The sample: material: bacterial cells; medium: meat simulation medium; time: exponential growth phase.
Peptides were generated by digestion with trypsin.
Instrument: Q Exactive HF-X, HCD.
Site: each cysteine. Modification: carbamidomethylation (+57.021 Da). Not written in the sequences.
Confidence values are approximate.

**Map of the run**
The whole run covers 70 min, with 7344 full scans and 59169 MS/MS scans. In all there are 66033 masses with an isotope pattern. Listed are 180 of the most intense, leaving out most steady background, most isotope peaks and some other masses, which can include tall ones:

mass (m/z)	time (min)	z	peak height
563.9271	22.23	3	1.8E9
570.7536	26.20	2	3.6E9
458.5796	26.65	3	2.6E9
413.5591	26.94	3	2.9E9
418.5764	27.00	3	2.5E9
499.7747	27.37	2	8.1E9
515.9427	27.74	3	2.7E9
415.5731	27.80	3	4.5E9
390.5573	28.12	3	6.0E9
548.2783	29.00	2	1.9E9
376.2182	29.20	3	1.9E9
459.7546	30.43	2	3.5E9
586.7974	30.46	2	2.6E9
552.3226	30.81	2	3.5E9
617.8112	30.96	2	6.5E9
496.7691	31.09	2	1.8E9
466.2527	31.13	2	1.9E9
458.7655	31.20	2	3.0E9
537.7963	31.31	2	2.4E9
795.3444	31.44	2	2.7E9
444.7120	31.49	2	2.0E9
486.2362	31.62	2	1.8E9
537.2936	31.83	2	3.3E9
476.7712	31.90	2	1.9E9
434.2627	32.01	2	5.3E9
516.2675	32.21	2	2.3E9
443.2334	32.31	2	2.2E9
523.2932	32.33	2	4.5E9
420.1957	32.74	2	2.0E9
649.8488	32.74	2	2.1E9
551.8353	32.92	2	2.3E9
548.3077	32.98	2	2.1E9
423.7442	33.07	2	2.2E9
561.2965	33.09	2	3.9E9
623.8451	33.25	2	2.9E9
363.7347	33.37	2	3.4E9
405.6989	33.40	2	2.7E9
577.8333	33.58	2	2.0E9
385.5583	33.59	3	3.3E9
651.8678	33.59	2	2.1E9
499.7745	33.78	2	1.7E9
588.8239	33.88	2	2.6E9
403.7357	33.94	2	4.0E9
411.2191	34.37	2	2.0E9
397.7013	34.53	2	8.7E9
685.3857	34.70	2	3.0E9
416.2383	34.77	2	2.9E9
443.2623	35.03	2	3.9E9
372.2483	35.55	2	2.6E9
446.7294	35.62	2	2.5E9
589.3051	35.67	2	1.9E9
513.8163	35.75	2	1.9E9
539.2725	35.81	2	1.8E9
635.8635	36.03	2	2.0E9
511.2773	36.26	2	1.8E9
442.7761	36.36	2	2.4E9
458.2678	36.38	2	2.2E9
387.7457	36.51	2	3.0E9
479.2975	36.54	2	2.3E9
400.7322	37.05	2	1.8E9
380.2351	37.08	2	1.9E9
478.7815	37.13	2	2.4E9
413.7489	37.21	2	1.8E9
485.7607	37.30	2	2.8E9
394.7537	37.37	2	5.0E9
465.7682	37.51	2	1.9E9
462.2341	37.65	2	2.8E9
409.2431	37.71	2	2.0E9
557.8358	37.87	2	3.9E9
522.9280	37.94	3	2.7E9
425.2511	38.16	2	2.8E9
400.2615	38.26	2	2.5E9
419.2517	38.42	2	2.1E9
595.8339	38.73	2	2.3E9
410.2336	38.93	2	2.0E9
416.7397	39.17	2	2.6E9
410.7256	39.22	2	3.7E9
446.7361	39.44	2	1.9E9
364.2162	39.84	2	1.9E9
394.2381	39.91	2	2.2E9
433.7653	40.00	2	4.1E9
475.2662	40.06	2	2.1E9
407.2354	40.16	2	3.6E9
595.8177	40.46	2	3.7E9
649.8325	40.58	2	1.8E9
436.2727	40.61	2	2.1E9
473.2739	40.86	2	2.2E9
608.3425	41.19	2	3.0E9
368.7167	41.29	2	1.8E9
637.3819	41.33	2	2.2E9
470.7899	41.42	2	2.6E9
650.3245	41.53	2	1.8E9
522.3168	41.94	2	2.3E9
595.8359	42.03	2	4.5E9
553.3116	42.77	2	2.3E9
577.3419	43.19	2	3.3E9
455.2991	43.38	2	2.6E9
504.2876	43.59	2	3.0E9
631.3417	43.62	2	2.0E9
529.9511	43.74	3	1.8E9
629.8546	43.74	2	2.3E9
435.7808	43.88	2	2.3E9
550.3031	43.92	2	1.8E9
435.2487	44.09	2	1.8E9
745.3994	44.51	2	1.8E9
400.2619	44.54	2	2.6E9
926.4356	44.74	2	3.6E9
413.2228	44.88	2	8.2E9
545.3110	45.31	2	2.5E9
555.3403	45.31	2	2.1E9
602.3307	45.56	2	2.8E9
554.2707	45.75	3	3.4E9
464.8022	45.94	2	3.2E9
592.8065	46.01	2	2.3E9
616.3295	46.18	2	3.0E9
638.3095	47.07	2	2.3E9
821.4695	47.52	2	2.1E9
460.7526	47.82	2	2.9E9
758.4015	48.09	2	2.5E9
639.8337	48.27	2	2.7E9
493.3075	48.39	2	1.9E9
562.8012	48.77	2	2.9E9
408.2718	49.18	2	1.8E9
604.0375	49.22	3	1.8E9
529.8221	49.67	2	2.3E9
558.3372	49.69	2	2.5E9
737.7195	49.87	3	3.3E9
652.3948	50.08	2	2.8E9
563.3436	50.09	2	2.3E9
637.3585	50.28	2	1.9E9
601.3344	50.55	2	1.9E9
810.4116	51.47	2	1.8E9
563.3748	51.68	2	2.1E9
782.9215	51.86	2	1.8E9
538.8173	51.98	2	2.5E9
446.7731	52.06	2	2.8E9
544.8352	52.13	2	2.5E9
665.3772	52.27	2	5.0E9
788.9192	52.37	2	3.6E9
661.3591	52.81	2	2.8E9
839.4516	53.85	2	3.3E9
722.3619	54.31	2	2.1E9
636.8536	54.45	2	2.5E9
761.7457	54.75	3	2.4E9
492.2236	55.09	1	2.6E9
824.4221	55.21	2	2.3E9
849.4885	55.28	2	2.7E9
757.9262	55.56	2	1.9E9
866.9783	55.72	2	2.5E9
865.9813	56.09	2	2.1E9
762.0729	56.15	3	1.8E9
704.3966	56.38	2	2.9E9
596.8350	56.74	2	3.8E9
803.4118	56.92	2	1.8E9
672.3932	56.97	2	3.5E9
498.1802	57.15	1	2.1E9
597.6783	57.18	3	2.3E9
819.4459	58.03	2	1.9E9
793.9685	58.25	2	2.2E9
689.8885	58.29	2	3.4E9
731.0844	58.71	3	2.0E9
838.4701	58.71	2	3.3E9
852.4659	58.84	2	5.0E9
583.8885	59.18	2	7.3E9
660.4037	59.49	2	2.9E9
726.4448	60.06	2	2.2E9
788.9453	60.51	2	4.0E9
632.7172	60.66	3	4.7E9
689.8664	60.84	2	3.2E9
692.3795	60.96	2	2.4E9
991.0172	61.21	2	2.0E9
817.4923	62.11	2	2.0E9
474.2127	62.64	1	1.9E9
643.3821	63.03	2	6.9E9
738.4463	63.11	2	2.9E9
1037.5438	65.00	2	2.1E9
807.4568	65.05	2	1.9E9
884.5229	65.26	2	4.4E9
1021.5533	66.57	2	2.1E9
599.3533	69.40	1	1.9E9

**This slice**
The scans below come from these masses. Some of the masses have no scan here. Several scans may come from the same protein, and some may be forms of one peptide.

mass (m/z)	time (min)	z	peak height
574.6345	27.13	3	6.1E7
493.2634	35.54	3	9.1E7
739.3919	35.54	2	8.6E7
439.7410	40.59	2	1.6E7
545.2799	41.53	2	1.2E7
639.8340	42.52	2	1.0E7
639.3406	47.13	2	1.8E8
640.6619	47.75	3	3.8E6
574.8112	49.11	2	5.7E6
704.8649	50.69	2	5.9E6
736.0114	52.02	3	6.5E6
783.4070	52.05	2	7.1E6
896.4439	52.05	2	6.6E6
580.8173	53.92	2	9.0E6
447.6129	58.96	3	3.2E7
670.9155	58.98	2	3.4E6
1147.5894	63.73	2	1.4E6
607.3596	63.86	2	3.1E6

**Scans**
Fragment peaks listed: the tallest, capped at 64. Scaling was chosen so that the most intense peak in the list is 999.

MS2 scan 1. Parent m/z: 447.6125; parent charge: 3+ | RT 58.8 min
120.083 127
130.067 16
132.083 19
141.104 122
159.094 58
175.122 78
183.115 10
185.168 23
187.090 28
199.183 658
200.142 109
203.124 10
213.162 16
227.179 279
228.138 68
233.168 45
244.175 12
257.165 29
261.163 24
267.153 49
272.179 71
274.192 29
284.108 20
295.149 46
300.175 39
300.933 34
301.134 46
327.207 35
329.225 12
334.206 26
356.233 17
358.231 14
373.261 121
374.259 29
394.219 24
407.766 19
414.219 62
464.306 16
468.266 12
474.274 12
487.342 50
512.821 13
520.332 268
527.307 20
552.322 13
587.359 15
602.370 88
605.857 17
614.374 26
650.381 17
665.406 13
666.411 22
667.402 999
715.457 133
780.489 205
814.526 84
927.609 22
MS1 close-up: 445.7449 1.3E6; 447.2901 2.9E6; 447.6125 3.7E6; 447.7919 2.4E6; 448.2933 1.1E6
Potential peptides:
1) LWNLVLDALRK (very strong)
Source protein: Nitroreductase domain-containing protein (CNY62_02820, A0A1D2LTW5)
Peak annotations: imm(W) (159.094), y3-NH3++ (200.142), y4++ (244.175), a2 (272.179), b2 (300.175), y6++ (358.231), y7++ (407.766), b3 (414.219), y8++ (464.306), y4 (487.342), y9-NH3++ (512.821), b4 (527.307), y5 (602.370), y10-NH3++ (605.857), y10++ (614.374), y6 (715.457), y7 (814.526), y8 (927.609)

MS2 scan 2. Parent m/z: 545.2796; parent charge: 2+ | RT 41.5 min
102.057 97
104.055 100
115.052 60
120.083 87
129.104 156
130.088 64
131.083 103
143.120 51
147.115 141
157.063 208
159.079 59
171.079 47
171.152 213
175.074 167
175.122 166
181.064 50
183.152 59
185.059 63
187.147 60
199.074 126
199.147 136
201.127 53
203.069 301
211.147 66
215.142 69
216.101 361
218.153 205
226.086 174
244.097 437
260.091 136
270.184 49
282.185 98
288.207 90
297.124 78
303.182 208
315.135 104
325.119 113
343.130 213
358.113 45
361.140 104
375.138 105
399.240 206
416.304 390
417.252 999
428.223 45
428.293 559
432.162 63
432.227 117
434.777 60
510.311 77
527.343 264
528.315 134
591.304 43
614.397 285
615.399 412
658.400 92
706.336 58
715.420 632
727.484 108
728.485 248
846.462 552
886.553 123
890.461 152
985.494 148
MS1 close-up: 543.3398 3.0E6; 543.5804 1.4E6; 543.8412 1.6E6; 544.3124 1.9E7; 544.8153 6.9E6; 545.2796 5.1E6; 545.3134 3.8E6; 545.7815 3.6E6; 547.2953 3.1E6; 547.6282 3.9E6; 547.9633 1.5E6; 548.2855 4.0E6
Potential peptides:
1) NEMGILEQR (very strong)
Source protein: Heat-inducible transcription repressor HrcA (hrcA, A0A1D2JWR9)
Peak annotations: imm(E) (102.057), imm(M) (104.055), y1 (175.122), a2 (216.101), b2-H2O (226.086), b2 (244.097), y2 (303.182), b3-NH3 (358.113), b3 (375.138), b4 (432.162), y3 (432.227), y5 (658.400), y6 (715.420), y7 (846.462)
Probable second peptide in the scan: SDGTISVPIAK (2+, m/z 544.31): y1 (147.115), b2 (203.069), y2 (218.153), b3 (260.091), b4 (361.140), y4 (428.293), y6 (614.397), y7 (727.484)

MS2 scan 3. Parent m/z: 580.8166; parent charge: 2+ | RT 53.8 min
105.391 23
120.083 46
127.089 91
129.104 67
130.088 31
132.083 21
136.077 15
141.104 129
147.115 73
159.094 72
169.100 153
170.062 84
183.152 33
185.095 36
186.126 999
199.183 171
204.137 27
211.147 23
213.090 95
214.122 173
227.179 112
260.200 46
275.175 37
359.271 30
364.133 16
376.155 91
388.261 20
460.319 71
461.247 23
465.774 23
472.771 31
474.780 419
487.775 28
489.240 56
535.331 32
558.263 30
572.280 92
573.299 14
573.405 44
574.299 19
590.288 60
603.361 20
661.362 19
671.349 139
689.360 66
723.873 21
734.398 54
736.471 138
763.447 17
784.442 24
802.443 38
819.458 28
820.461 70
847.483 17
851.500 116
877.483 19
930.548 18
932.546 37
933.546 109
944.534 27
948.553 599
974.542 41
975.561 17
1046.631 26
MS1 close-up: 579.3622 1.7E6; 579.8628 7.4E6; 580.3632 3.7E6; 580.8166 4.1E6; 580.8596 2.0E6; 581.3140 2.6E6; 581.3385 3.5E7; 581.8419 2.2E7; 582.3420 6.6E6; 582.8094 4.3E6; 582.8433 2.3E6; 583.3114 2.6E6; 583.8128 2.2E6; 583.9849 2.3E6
Potential peptides:
1) WPNDIFIAGK (strong)
Source protein: Bifunctional ligase/repressor BirA (birA, A0A1D2KUW8)
Peak annotations: imm(F) (120.083), y1-H2O (129.104), y1-NH3 (130.088), y1 (147.115), imm(W) (159.094), y2-H2O (186.126), y2 (204.137), y3 (275.175), y4 (388.261), y9++ (487.775), y5 (535.331), y7 (763.447), y8 (877.483), y9 (974.542)

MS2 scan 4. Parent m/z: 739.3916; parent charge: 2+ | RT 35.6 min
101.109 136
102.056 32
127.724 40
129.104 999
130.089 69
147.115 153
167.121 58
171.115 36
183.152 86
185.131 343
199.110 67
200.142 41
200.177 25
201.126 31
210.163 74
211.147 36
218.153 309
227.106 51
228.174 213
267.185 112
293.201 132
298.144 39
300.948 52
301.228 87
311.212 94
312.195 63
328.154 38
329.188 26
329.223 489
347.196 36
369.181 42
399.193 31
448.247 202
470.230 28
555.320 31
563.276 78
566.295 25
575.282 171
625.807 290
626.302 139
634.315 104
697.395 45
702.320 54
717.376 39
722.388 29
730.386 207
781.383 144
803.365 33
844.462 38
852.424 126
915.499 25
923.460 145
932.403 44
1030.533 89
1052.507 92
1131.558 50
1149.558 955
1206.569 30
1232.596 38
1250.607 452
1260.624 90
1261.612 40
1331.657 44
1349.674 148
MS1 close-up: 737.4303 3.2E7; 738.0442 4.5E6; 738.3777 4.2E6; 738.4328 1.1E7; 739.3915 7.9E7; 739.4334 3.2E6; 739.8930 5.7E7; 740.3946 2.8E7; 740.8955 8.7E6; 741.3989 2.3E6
Potential peptides:
1) KVTPEAAFADTEAK (very strong)
Source protein: Nitroreductase domain-containing protein (CNY62_02820, A0A1D2LTW5)
Peak annotations: a1 (101.109), imm(E) (102.056), y1-H2O (129.104), y1-NH3 (130.089), y1 (147.115), int TP-CO (171.115), int TP (199.110), y2-H2O (200.142), a2 (200.177), y2-NH3 (201.126), b2-H2O (210.163), b2-NH3 (211.147), y2 (218.153), int PE (227.106), b2 (228.174), int PEA (298.144), a3 (301.228), b3-H2O (311.212), b3-NH3 (312.195), int TPE (328.154), y3-H2O (329.188), b3 (329.223), y3 (347.196), int PEAA (369.181), int TPEA (399.193), y4 (448.247), b5 (555.320), y5 (563.276), b11++ (566.295), y11++ (575.282), y12++ (625.807), y6 (634.315), b7 (697.395), precursor-H2O++ (730.386), y7 (781.383), b8 (844.462), y8 (852.424), b9 (915.499), y9 (923.460), b10 (1030.533), y10 (1052.507), y11-H2O (1131.558), y11 (1149.558), y12-H2O (1232.596), y12 (1250.607), b12 (1260.624), b13 (1331.657), y13 (1349.674)

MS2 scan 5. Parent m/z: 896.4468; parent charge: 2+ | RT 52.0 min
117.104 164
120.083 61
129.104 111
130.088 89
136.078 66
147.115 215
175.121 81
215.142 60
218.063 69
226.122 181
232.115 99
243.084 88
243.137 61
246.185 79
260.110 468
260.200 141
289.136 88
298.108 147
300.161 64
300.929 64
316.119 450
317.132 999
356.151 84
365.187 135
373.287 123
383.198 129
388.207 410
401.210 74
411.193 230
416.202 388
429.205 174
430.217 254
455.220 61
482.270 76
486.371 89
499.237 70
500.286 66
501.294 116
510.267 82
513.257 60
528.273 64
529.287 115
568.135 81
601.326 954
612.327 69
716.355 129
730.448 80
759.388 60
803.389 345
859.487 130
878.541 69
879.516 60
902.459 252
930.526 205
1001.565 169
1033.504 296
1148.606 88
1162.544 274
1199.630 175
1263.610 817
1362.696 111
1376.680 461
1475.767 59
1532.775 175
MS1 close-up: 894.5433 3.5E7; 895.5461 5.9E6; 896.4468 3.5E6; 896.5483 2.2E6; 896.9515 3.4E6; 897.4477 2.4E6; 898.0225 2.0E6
Potential peptides:
1) VCGVLTEMVSDPEEVK (strong)
Source protein: Bifunctional ligase/repressor BirA (birA, A0A1D2KUW8)
Peak annotations: y1-H2O (129.104), y1-NH3 (130.088), y1 (147.115), int LT (215.142), int CG (218.063), a2 (232.115), y2 (246.185), b2 (260.110), a3 (289.136), b3 (317.132), int PEE (356.151), a4 (388.207), b4 (416.202), int CGVL (430.217), int PEEV (455.220), a5 (501.294), b5 (529.287), y5 (601.326), b6-H2O (612.327), y6 (716.355), b7 (759.388), y7 (803.389), y8 (902.459), y9 (1033.504), y10 (1162.544), y12 (1376.680), y14 (1532.775)

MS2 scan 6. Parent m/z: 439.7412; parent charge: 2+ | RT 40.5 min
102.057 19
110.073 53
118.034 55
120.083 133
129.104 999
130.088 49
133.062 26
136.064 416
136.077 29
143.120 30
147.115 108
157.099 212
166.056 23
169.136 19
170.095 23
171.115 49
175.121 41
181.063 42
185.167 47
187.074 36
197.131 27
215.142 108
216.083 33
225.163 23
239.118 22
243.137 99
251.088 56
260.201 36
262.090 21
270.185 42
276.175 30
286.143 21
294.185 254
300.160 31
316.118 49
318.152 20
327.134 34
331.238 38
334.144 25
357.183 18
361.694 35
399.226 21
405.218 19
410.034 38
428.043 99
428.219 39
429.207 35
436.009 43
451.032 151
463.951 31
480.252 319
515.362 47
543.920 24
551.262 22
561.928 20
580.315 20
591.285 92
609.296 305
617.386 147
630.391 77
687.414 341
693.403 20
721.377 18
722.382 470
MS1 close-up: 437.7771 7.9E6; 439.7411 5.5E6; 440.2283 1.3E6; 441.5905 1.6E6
Potential peptides:
1) GVLEGEFK (very strong)
Source protein: Bifunctional ligase/repressor BirA (birA, A0A1D2KUW8)
Peak annotations: imm(E) (102.057), imm(F) (120.083), a2 (129.104), y1-NH3 (130.088), y1 (147.115), b2 (157.099), int EG (187.074), int LE-CO (215.142), int LE (243.137), b3 (270.185), y2-H2O (276.175), y2 (294.185), int LEG (300.160), int EGE (316.118), int GEF (334.144), y6++ (361.694), b4 (399.226), y3-H2O (405.218), int LEGE (429.207), y4 (480.252), y5-H2O (591.285), y5 (609.296), y6 (722.382)

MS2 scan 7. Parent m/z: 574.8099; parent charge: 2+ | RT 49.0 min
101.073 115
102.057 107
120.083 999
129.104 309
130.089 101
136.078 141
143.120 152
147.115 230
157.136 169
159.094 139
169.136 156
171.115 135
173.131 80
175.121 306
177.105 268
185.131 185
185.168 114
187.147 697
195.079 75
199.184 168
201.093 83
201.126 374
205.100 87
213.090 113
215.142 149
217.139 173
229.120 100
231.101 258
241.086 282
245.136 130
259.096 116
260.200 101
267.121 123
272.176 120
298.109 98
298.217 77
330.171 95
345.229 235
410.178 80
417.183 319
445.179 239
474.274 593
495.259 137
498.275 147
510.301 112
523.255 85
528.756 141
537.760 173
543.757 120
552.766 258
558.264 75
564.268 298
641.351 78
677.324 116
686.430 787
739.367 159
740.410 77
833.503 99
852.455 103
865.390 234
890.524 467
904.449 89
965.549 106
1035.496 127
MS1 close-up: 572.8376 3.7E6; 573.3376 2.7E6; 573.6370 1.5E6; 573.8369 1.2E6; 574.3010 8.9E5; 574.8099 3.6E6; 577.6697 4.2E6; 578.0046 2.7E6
Potential peptides:
1) EEGFLVEAVR (very strong)
Source protein: Bifunctional ligase/repressor BirA (birA, A0A1D2KUW8)
Peak annotations: a1 (102.057), imm(F) (120.083), y1 (175.121), a2 (231.101), b2-H2O (241.086), b2 (259.096), b3-H2O (298.109), y3 (345.229), b4-H2O (445.179), y4 (474.274), b5-H2O (558.264), y6 (686.430), y7 (833.503), y8 (890.524)

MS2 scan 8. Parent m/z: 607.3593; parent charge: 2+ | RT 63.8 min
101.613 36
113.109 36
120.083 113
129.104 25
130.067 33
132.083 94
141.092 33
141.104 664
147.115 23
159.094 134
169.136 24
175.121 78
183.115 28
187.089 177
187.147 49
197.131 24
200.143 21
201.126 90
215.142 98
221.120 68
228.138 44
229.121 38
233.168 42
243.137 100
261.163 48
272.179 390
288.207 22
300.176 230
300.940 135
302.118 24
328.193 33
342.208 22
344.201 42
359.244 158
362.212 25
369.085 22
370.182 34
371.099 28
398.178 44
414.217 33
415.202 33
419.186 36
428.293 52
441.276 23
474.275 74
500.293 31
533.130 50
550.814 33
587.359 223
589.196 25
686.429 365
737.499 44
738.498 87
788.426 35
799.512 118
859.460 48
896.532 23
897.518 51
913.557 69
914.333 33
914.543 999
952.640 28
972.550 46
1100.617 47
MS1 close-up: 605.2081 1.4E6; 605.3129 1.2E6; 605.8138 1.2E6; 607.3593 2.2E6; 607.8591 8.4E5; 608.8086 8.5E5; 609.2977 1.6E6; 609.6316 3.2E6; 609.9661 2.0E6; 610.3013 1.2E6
Potential peptides:
1) LWN[+0.9840]LVLDALR (very strong)
Source protein: Nitroreductase domain-containing protein (CNY62_02820, A0A1D2LTW5)
Peak annotations: imm(W) (159.094), y1 (175.121), int N[+0.9840]L-CO (201.126), int N[+0.9840]L (229.121), a2 (272.179), y2 (288.207), b2 (300.176), int WN[+0.9840] (302.118), int N[+0.9840]LV (328.193), y3 (359.244), b3-NH3 (398.178), b3 (415.202), int N[+0.9840]LVL (441.276), y4 (474.275), y9++ (550.814), y5 (587.359), y6 (686.429), y7 (799.512), y8-H2O (896.532), y8-NH3 (897.518), y8 (914.543), y9 (1100.617)

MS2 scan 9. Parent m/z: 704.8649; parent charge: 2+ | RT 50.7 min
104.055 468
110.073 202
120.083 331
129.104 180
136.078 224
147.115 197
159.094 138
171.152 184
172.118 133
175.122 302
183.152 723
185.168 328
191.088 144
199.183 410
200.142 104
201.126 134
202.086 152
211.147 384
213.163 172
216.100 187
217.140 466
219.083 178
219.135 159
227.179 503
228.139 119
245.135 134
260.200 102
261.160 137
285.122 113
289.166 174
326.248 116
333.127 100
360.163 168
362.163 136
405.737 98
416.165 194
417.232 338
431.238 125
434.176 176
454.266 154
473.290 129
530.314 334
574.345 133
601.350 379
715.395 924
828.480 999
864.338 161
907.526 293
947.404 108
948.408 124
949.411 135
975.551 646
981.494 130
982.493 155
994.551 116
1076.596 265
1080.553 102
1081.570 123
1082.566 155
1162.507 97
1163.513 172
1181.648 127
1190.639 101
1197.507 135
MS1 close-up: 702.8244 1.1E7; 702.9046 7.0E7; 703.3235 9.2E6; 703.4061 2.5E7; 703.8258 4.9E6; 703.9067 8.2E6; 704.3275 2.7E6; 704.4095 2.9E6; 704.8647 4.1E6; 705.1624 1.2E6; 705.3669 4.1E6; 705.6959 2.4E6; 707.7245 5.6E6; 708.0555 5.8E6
Potential peptides:
1) MSNTFLNAIQNR (very strong)
Source protein: Nitroreductase domain-containing protein (CNY62_02820, A0A1D2LTW5)
Peak annotations: imm(M) (104.055), imm(F) (120.083), y1 (175.122), a2 (191.088), b2 (219.083), y2 (289.166), b3 (333.127), b4-H2O (416.165), b4 (434.176), y4 (530.314), y5 (601.350), y6 (715.395), y7 (828.480), y8 (975.551), y9 (1076.596), y10 (1190.639)

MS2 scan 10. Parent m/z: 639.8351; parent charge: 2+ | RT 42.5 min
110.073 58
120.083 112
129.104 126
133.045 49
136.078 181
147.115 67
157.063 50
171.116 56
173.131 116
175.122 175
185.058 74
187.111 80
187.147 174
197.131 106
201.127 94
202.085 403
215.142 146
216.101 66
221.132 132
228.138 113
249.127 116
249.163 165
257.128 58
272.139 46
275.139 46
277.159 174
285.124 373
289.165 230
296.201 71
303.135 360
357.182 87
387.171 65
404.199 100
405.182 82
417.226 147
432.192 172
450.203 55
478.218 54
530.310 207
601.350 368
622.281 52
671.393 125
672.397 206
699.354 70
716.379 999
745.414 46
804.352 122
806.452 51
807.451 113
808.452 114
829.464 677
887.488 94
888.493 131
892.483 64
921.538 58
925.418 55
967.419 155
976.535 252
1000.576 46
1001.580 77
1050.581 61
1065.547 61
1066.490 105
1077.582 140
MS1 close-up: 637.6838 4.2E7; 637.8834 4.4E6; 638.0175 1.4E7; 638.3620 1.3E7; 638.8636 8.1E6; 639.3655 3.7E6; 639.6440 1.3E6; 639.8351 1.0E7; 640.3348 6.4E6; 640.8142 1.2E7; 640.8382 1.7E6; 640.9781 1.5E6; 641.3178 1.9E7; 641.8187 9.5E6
Compared with scan 9, the neutral mass is about 130.06 Da lighter. The peaks in common include scan 9's y1, y2, y4 and y5.
Potential peptides:
1) SNTFLN[+0.9840]AIQNR (very strong)
Source protein: Nitroreductase domain-containing protein (CNY62_02820, A0A1D2LTW5)
Peak annotations: imm(F) (120.083), y1 (175.122), b2-NH3 (185.058), b2 (202.085), int NT (216.101), int TF-CO (221.132), int TF (249.127), y2-NH3 (272.139), a3 (275.139), b3-H2O (285.124), y2 (289.165), b3 (303.135), y3 (417.226), b4-H2O (432.192), b4 (450.203), y4 (530.310), y5 (601.350), y6-NH3 (699.354), y6 (716.379), y7 (829.464), y8 (976.535), y9 (1077.582)

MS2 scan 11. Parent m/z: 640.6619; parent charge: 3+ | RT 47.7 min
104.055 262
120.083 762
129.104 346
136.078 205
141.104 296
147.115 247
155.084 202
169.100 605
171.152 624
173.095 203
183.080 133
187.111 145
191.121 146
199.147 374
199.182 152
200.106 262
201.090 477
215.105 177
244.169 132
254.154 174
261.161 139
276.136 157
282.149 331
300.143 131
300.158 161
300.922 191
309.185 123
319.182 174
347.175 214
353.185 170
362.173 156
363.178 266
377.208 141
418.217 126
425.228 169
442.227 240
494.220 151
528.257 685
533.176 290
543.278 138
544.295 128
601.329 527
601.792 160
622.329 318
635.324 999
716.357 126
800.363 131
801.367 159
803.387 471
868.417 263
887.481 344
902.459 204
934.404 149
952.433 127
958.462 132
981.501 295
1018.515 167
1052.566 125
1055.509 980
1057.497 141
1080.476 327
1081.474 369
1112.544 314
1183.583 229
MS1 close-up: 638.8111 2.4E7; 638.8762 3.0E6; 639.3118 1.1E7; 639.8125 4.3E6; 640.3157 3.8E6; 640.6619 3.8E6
Relative to scan 5, the neutral mass is about 128.08 Da heavier. Recurring here: that scan's y1, y5, y6, y7 and y8. Shifted by that mass: scan 5's b4 to 544.295 (b5 here), b7 to 887.481 (b8 here).
Potential peptides:
1) KVCGVLTEMVSDPEEVK (strong)
Source protein: Bifunctional ligase/repressor BirA (birA, A0A1D2KUW8)
Peak annotations: imm(M) (104.055), y1-H2O (129.104), y1 (147.115), b5 (544.295), y5 (601.329), y6 (716.357), y7 (803.387), b8 (887.481), y8 (902.459), b9 (1018.515)

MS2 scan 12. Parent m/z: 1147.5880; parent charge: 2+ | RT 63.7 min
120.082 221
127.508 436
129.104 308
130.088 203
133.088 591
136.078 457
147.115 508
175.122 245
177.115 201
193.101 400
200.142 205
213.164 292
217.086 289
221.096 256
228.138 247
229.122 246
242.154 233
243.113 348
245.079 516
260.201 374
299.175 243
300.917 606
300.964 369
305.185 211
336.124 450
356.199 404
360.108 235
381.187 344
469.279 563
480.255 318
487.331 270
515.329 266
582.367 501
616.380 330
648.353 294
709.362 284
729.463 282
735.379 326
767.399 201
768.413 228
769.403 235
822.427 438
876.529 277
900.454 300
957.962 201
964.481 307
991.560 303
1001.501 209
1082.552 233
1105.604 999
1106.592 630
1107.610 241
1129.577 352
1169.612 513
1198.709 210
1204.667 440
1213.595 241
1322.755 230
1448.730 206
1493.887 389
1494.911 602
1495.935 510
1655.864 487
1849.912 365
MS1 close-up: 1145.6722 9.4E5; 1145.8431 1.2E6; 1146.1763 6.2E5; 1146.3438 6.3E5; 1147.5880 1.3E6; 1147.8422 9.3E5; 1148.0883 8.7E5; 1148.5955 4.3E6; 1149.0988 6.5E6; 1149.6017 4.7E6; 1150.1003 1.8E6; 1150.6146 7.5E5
Potential peptides: no reliable match

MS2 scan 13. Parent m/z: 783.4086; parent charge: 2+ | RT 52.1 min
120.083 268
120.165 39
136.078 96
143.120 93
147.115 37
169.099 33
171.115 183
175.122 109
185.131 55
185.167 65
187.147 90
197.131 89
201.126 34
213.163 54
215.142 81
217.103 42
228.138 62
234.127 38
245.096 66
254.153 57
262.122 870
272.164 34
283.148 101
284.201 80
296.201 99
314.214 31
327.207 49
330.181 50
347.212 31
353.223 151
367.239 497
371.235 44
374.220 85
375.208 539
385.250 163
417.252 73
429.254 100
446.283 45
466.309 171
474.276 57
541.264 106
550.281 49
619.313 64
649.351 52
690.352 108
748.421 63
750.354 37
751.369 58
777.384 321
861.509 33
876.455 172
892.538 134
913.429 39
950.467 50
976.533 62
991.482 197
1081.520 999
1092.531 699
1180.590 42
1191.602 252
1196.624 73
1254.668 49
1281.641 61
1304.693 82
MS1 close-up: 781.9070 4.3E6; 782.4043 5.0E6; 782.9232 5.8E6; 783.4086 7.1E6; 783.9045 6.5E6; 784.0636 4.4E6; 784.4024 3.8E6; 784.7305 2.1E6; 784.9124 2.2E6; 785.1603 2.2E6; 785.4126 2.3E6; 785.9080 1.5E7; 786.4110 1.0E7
Potential peptides:
1) FNLVTDVSASDIER (very strong)
Source protein: Heat-inducible transcription repressor HrcA (hrcA, A0A1D2JWR9)
Peak annotations: imm(F) (120.083), y1 (175.122), int LV-CO (185.167), int VT (201.126), int LV (213.163), int NL (228.138), a2 (234.127), b2-NH3 (245.096), b2 (262.122), int LVT-H2O (296.201), int LVT (314.214), int NLV (327.207), a3 (347.212), b3 (375.208), y3 (417.252), a4 (446.283), b4 (474.276), y5 (619.313), b6 (690.352), y7 (777.384), b8 (876.455), y9 (991.482), y10 (1092.531), y11 (1191.602), y12 (1304.693)

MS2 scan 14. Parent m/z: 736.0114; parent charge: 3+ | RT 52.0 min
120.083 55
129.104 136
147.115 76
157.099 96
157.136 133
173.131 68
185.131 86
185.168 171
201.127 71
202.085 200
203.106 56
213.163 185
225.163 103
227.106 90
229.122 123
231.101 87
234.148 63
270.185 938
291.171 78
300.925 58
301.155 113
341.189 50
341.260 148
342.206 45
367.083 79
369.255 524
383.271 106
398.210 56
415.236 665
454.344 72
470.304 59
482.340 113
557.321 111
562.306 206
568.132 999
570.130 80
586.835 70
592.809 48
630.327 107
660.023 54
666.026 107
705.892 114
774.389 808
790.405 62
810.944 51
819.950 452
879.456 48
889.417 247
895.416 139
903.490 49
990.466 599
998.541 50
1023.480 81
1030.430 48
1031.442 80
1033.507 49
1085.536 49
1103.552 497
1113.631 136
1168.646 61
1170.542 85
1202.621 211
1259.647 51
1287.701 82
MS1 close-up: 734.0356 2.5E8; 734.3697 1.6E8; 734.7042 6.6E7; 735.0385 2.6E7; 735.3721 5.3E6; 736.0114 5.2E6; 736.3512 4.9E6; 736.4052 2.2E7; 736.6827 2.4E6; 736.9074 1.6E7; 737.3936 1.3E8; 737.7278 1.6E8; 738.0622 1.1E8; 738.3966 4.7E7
Potential peptides: no reliable match

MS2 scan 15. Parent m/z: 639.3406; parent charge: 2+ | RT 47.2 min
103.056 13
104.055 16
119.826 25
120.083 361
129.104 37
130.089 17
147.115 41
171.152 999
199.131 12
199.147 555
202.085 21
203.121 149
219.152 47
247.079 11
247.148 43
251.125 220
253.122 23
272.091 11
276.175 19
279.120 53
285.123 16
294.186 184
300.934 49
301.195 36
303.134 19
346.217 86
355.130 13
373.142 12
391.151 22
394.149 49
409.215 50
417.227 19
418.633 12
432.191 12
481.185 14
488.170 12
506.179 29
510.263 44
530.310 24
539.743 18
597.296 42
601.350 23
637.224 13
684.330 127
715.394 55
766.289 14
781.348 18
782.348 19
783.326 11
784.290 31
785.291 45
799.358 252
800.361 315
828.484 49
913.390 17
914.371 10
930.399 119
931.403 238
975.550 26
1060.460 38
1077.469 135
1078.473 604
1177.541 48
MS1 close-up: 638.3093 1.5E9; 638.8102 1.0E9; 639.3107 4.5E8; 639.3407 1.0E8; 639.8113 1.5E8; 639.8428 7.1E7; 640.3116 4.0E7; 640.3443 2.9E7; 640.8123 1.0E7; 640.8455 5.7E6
Relative to scan 10, the neutral mass is about 0.99 Da lighter. Recurring here: scan 10's b2, b3, y3, y4 and y5. Shifted by that mass: that scan's y6 to 715.394, y7 to 828.484, y8 to 975.550.
Potential peptides:
1) SNTFLNAIQNR (strong)
Source protein: Nitroreductase domain-containing protein (CNY62_02820, A0A1D2LTW5)
Peak annotations: imm(F) (120.083), b2 (202.085), b3-H2O (285.123), b3 (303.134), y3 (417.227), b4-H2O (432.191), y4 (530.310), y5 (601.350), y6 (715.394), y7 (828.484), y8 (975.550)
Probable second peptide in the scan: VVFMDSSTDFK (2+, m/z 638.31): y1 (147.115), b2 (199.147), y2 (294.186), b3 (346.217), y3 (409.215), y4 (510.263), y5 (597.296), y6 (684.330), y7 (799.358), y8 (930.399), y9 (1077.469)

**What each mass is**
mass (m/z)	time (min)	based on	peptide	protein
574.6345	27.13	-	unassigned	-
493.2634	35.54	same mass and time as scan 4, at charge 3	KVTPEAAFADTEAK	Nitroreductase domain-containing protein (A0A1D2LTW5)
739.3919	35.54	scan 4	KVTPEAAFADTEAK	Nitroreductase domain-containing protein (A0A1D2LTW5)
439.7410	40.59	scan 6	GVLEGEFK	birA
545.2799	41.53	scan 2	NEMGILEQR	hrcA
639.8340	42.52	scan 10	SNTFLN[+0.9840]AIQNR	Nitroreductase domain-containing protein (A0A1D2LTW5)
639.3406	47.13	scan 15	SNTFLNAIQNR	Nitroreductase domain-containing protein (A0A1D2LTW5)
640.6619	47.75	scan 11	KVCGVLTEMVSDPEEVK	birA
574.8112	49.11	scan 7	EEGFLVEAVR	birA
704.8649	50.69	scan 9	MSNTFLNAIQNR	Nitroreductase domain-containing protein (A0A1D2LTW5)
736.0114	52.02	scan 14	unassigned	-
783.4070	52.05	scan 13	FNLVTDVSASDIER	hrcA
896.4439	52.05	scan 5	VCGVLTEMVSDPEEVK	birA
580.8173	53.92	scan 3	WPNDIFIAGK	birA
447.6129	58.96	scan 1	LWNLVLDALRK	Nitroreductase domain-containing protein (A0A1D2LTW5)
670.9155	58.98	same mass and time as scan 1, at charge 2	LWNLVLDALRK	Nitroreductase domain-containing protein (A0A1D2LTW5)
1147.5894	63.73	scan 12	unassigned	-
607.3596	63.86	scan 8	LWN[+0.9840]LVLDALR	Nitroreductase domain-containing protein (A0A1D2LTW5)

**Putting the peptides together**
- Scans 1, 4, 8, 9, 10 and 15: 5 peptides of Nitroreductase domain-containing protein (CNY62_02820, A0A1D2LTW5). These scans cover residues 1-12 and 62-85 of its 200 residues.
- Scans 2 and 13: 2 peptides of Heat-inducible transcription repressor HrcA (hrcA, A0A1D2JWR9). These scans cover residues 44-52 and 163-176 of its 348 residues.
- Scans 3, 5, 6, 7 and 11: 5 peptides of Bifunctional ligase/repressor BirA (birA, A0A1D2KUW8). These scans cover residues 46-55, 179-205 and 289-296 of its 323 residues.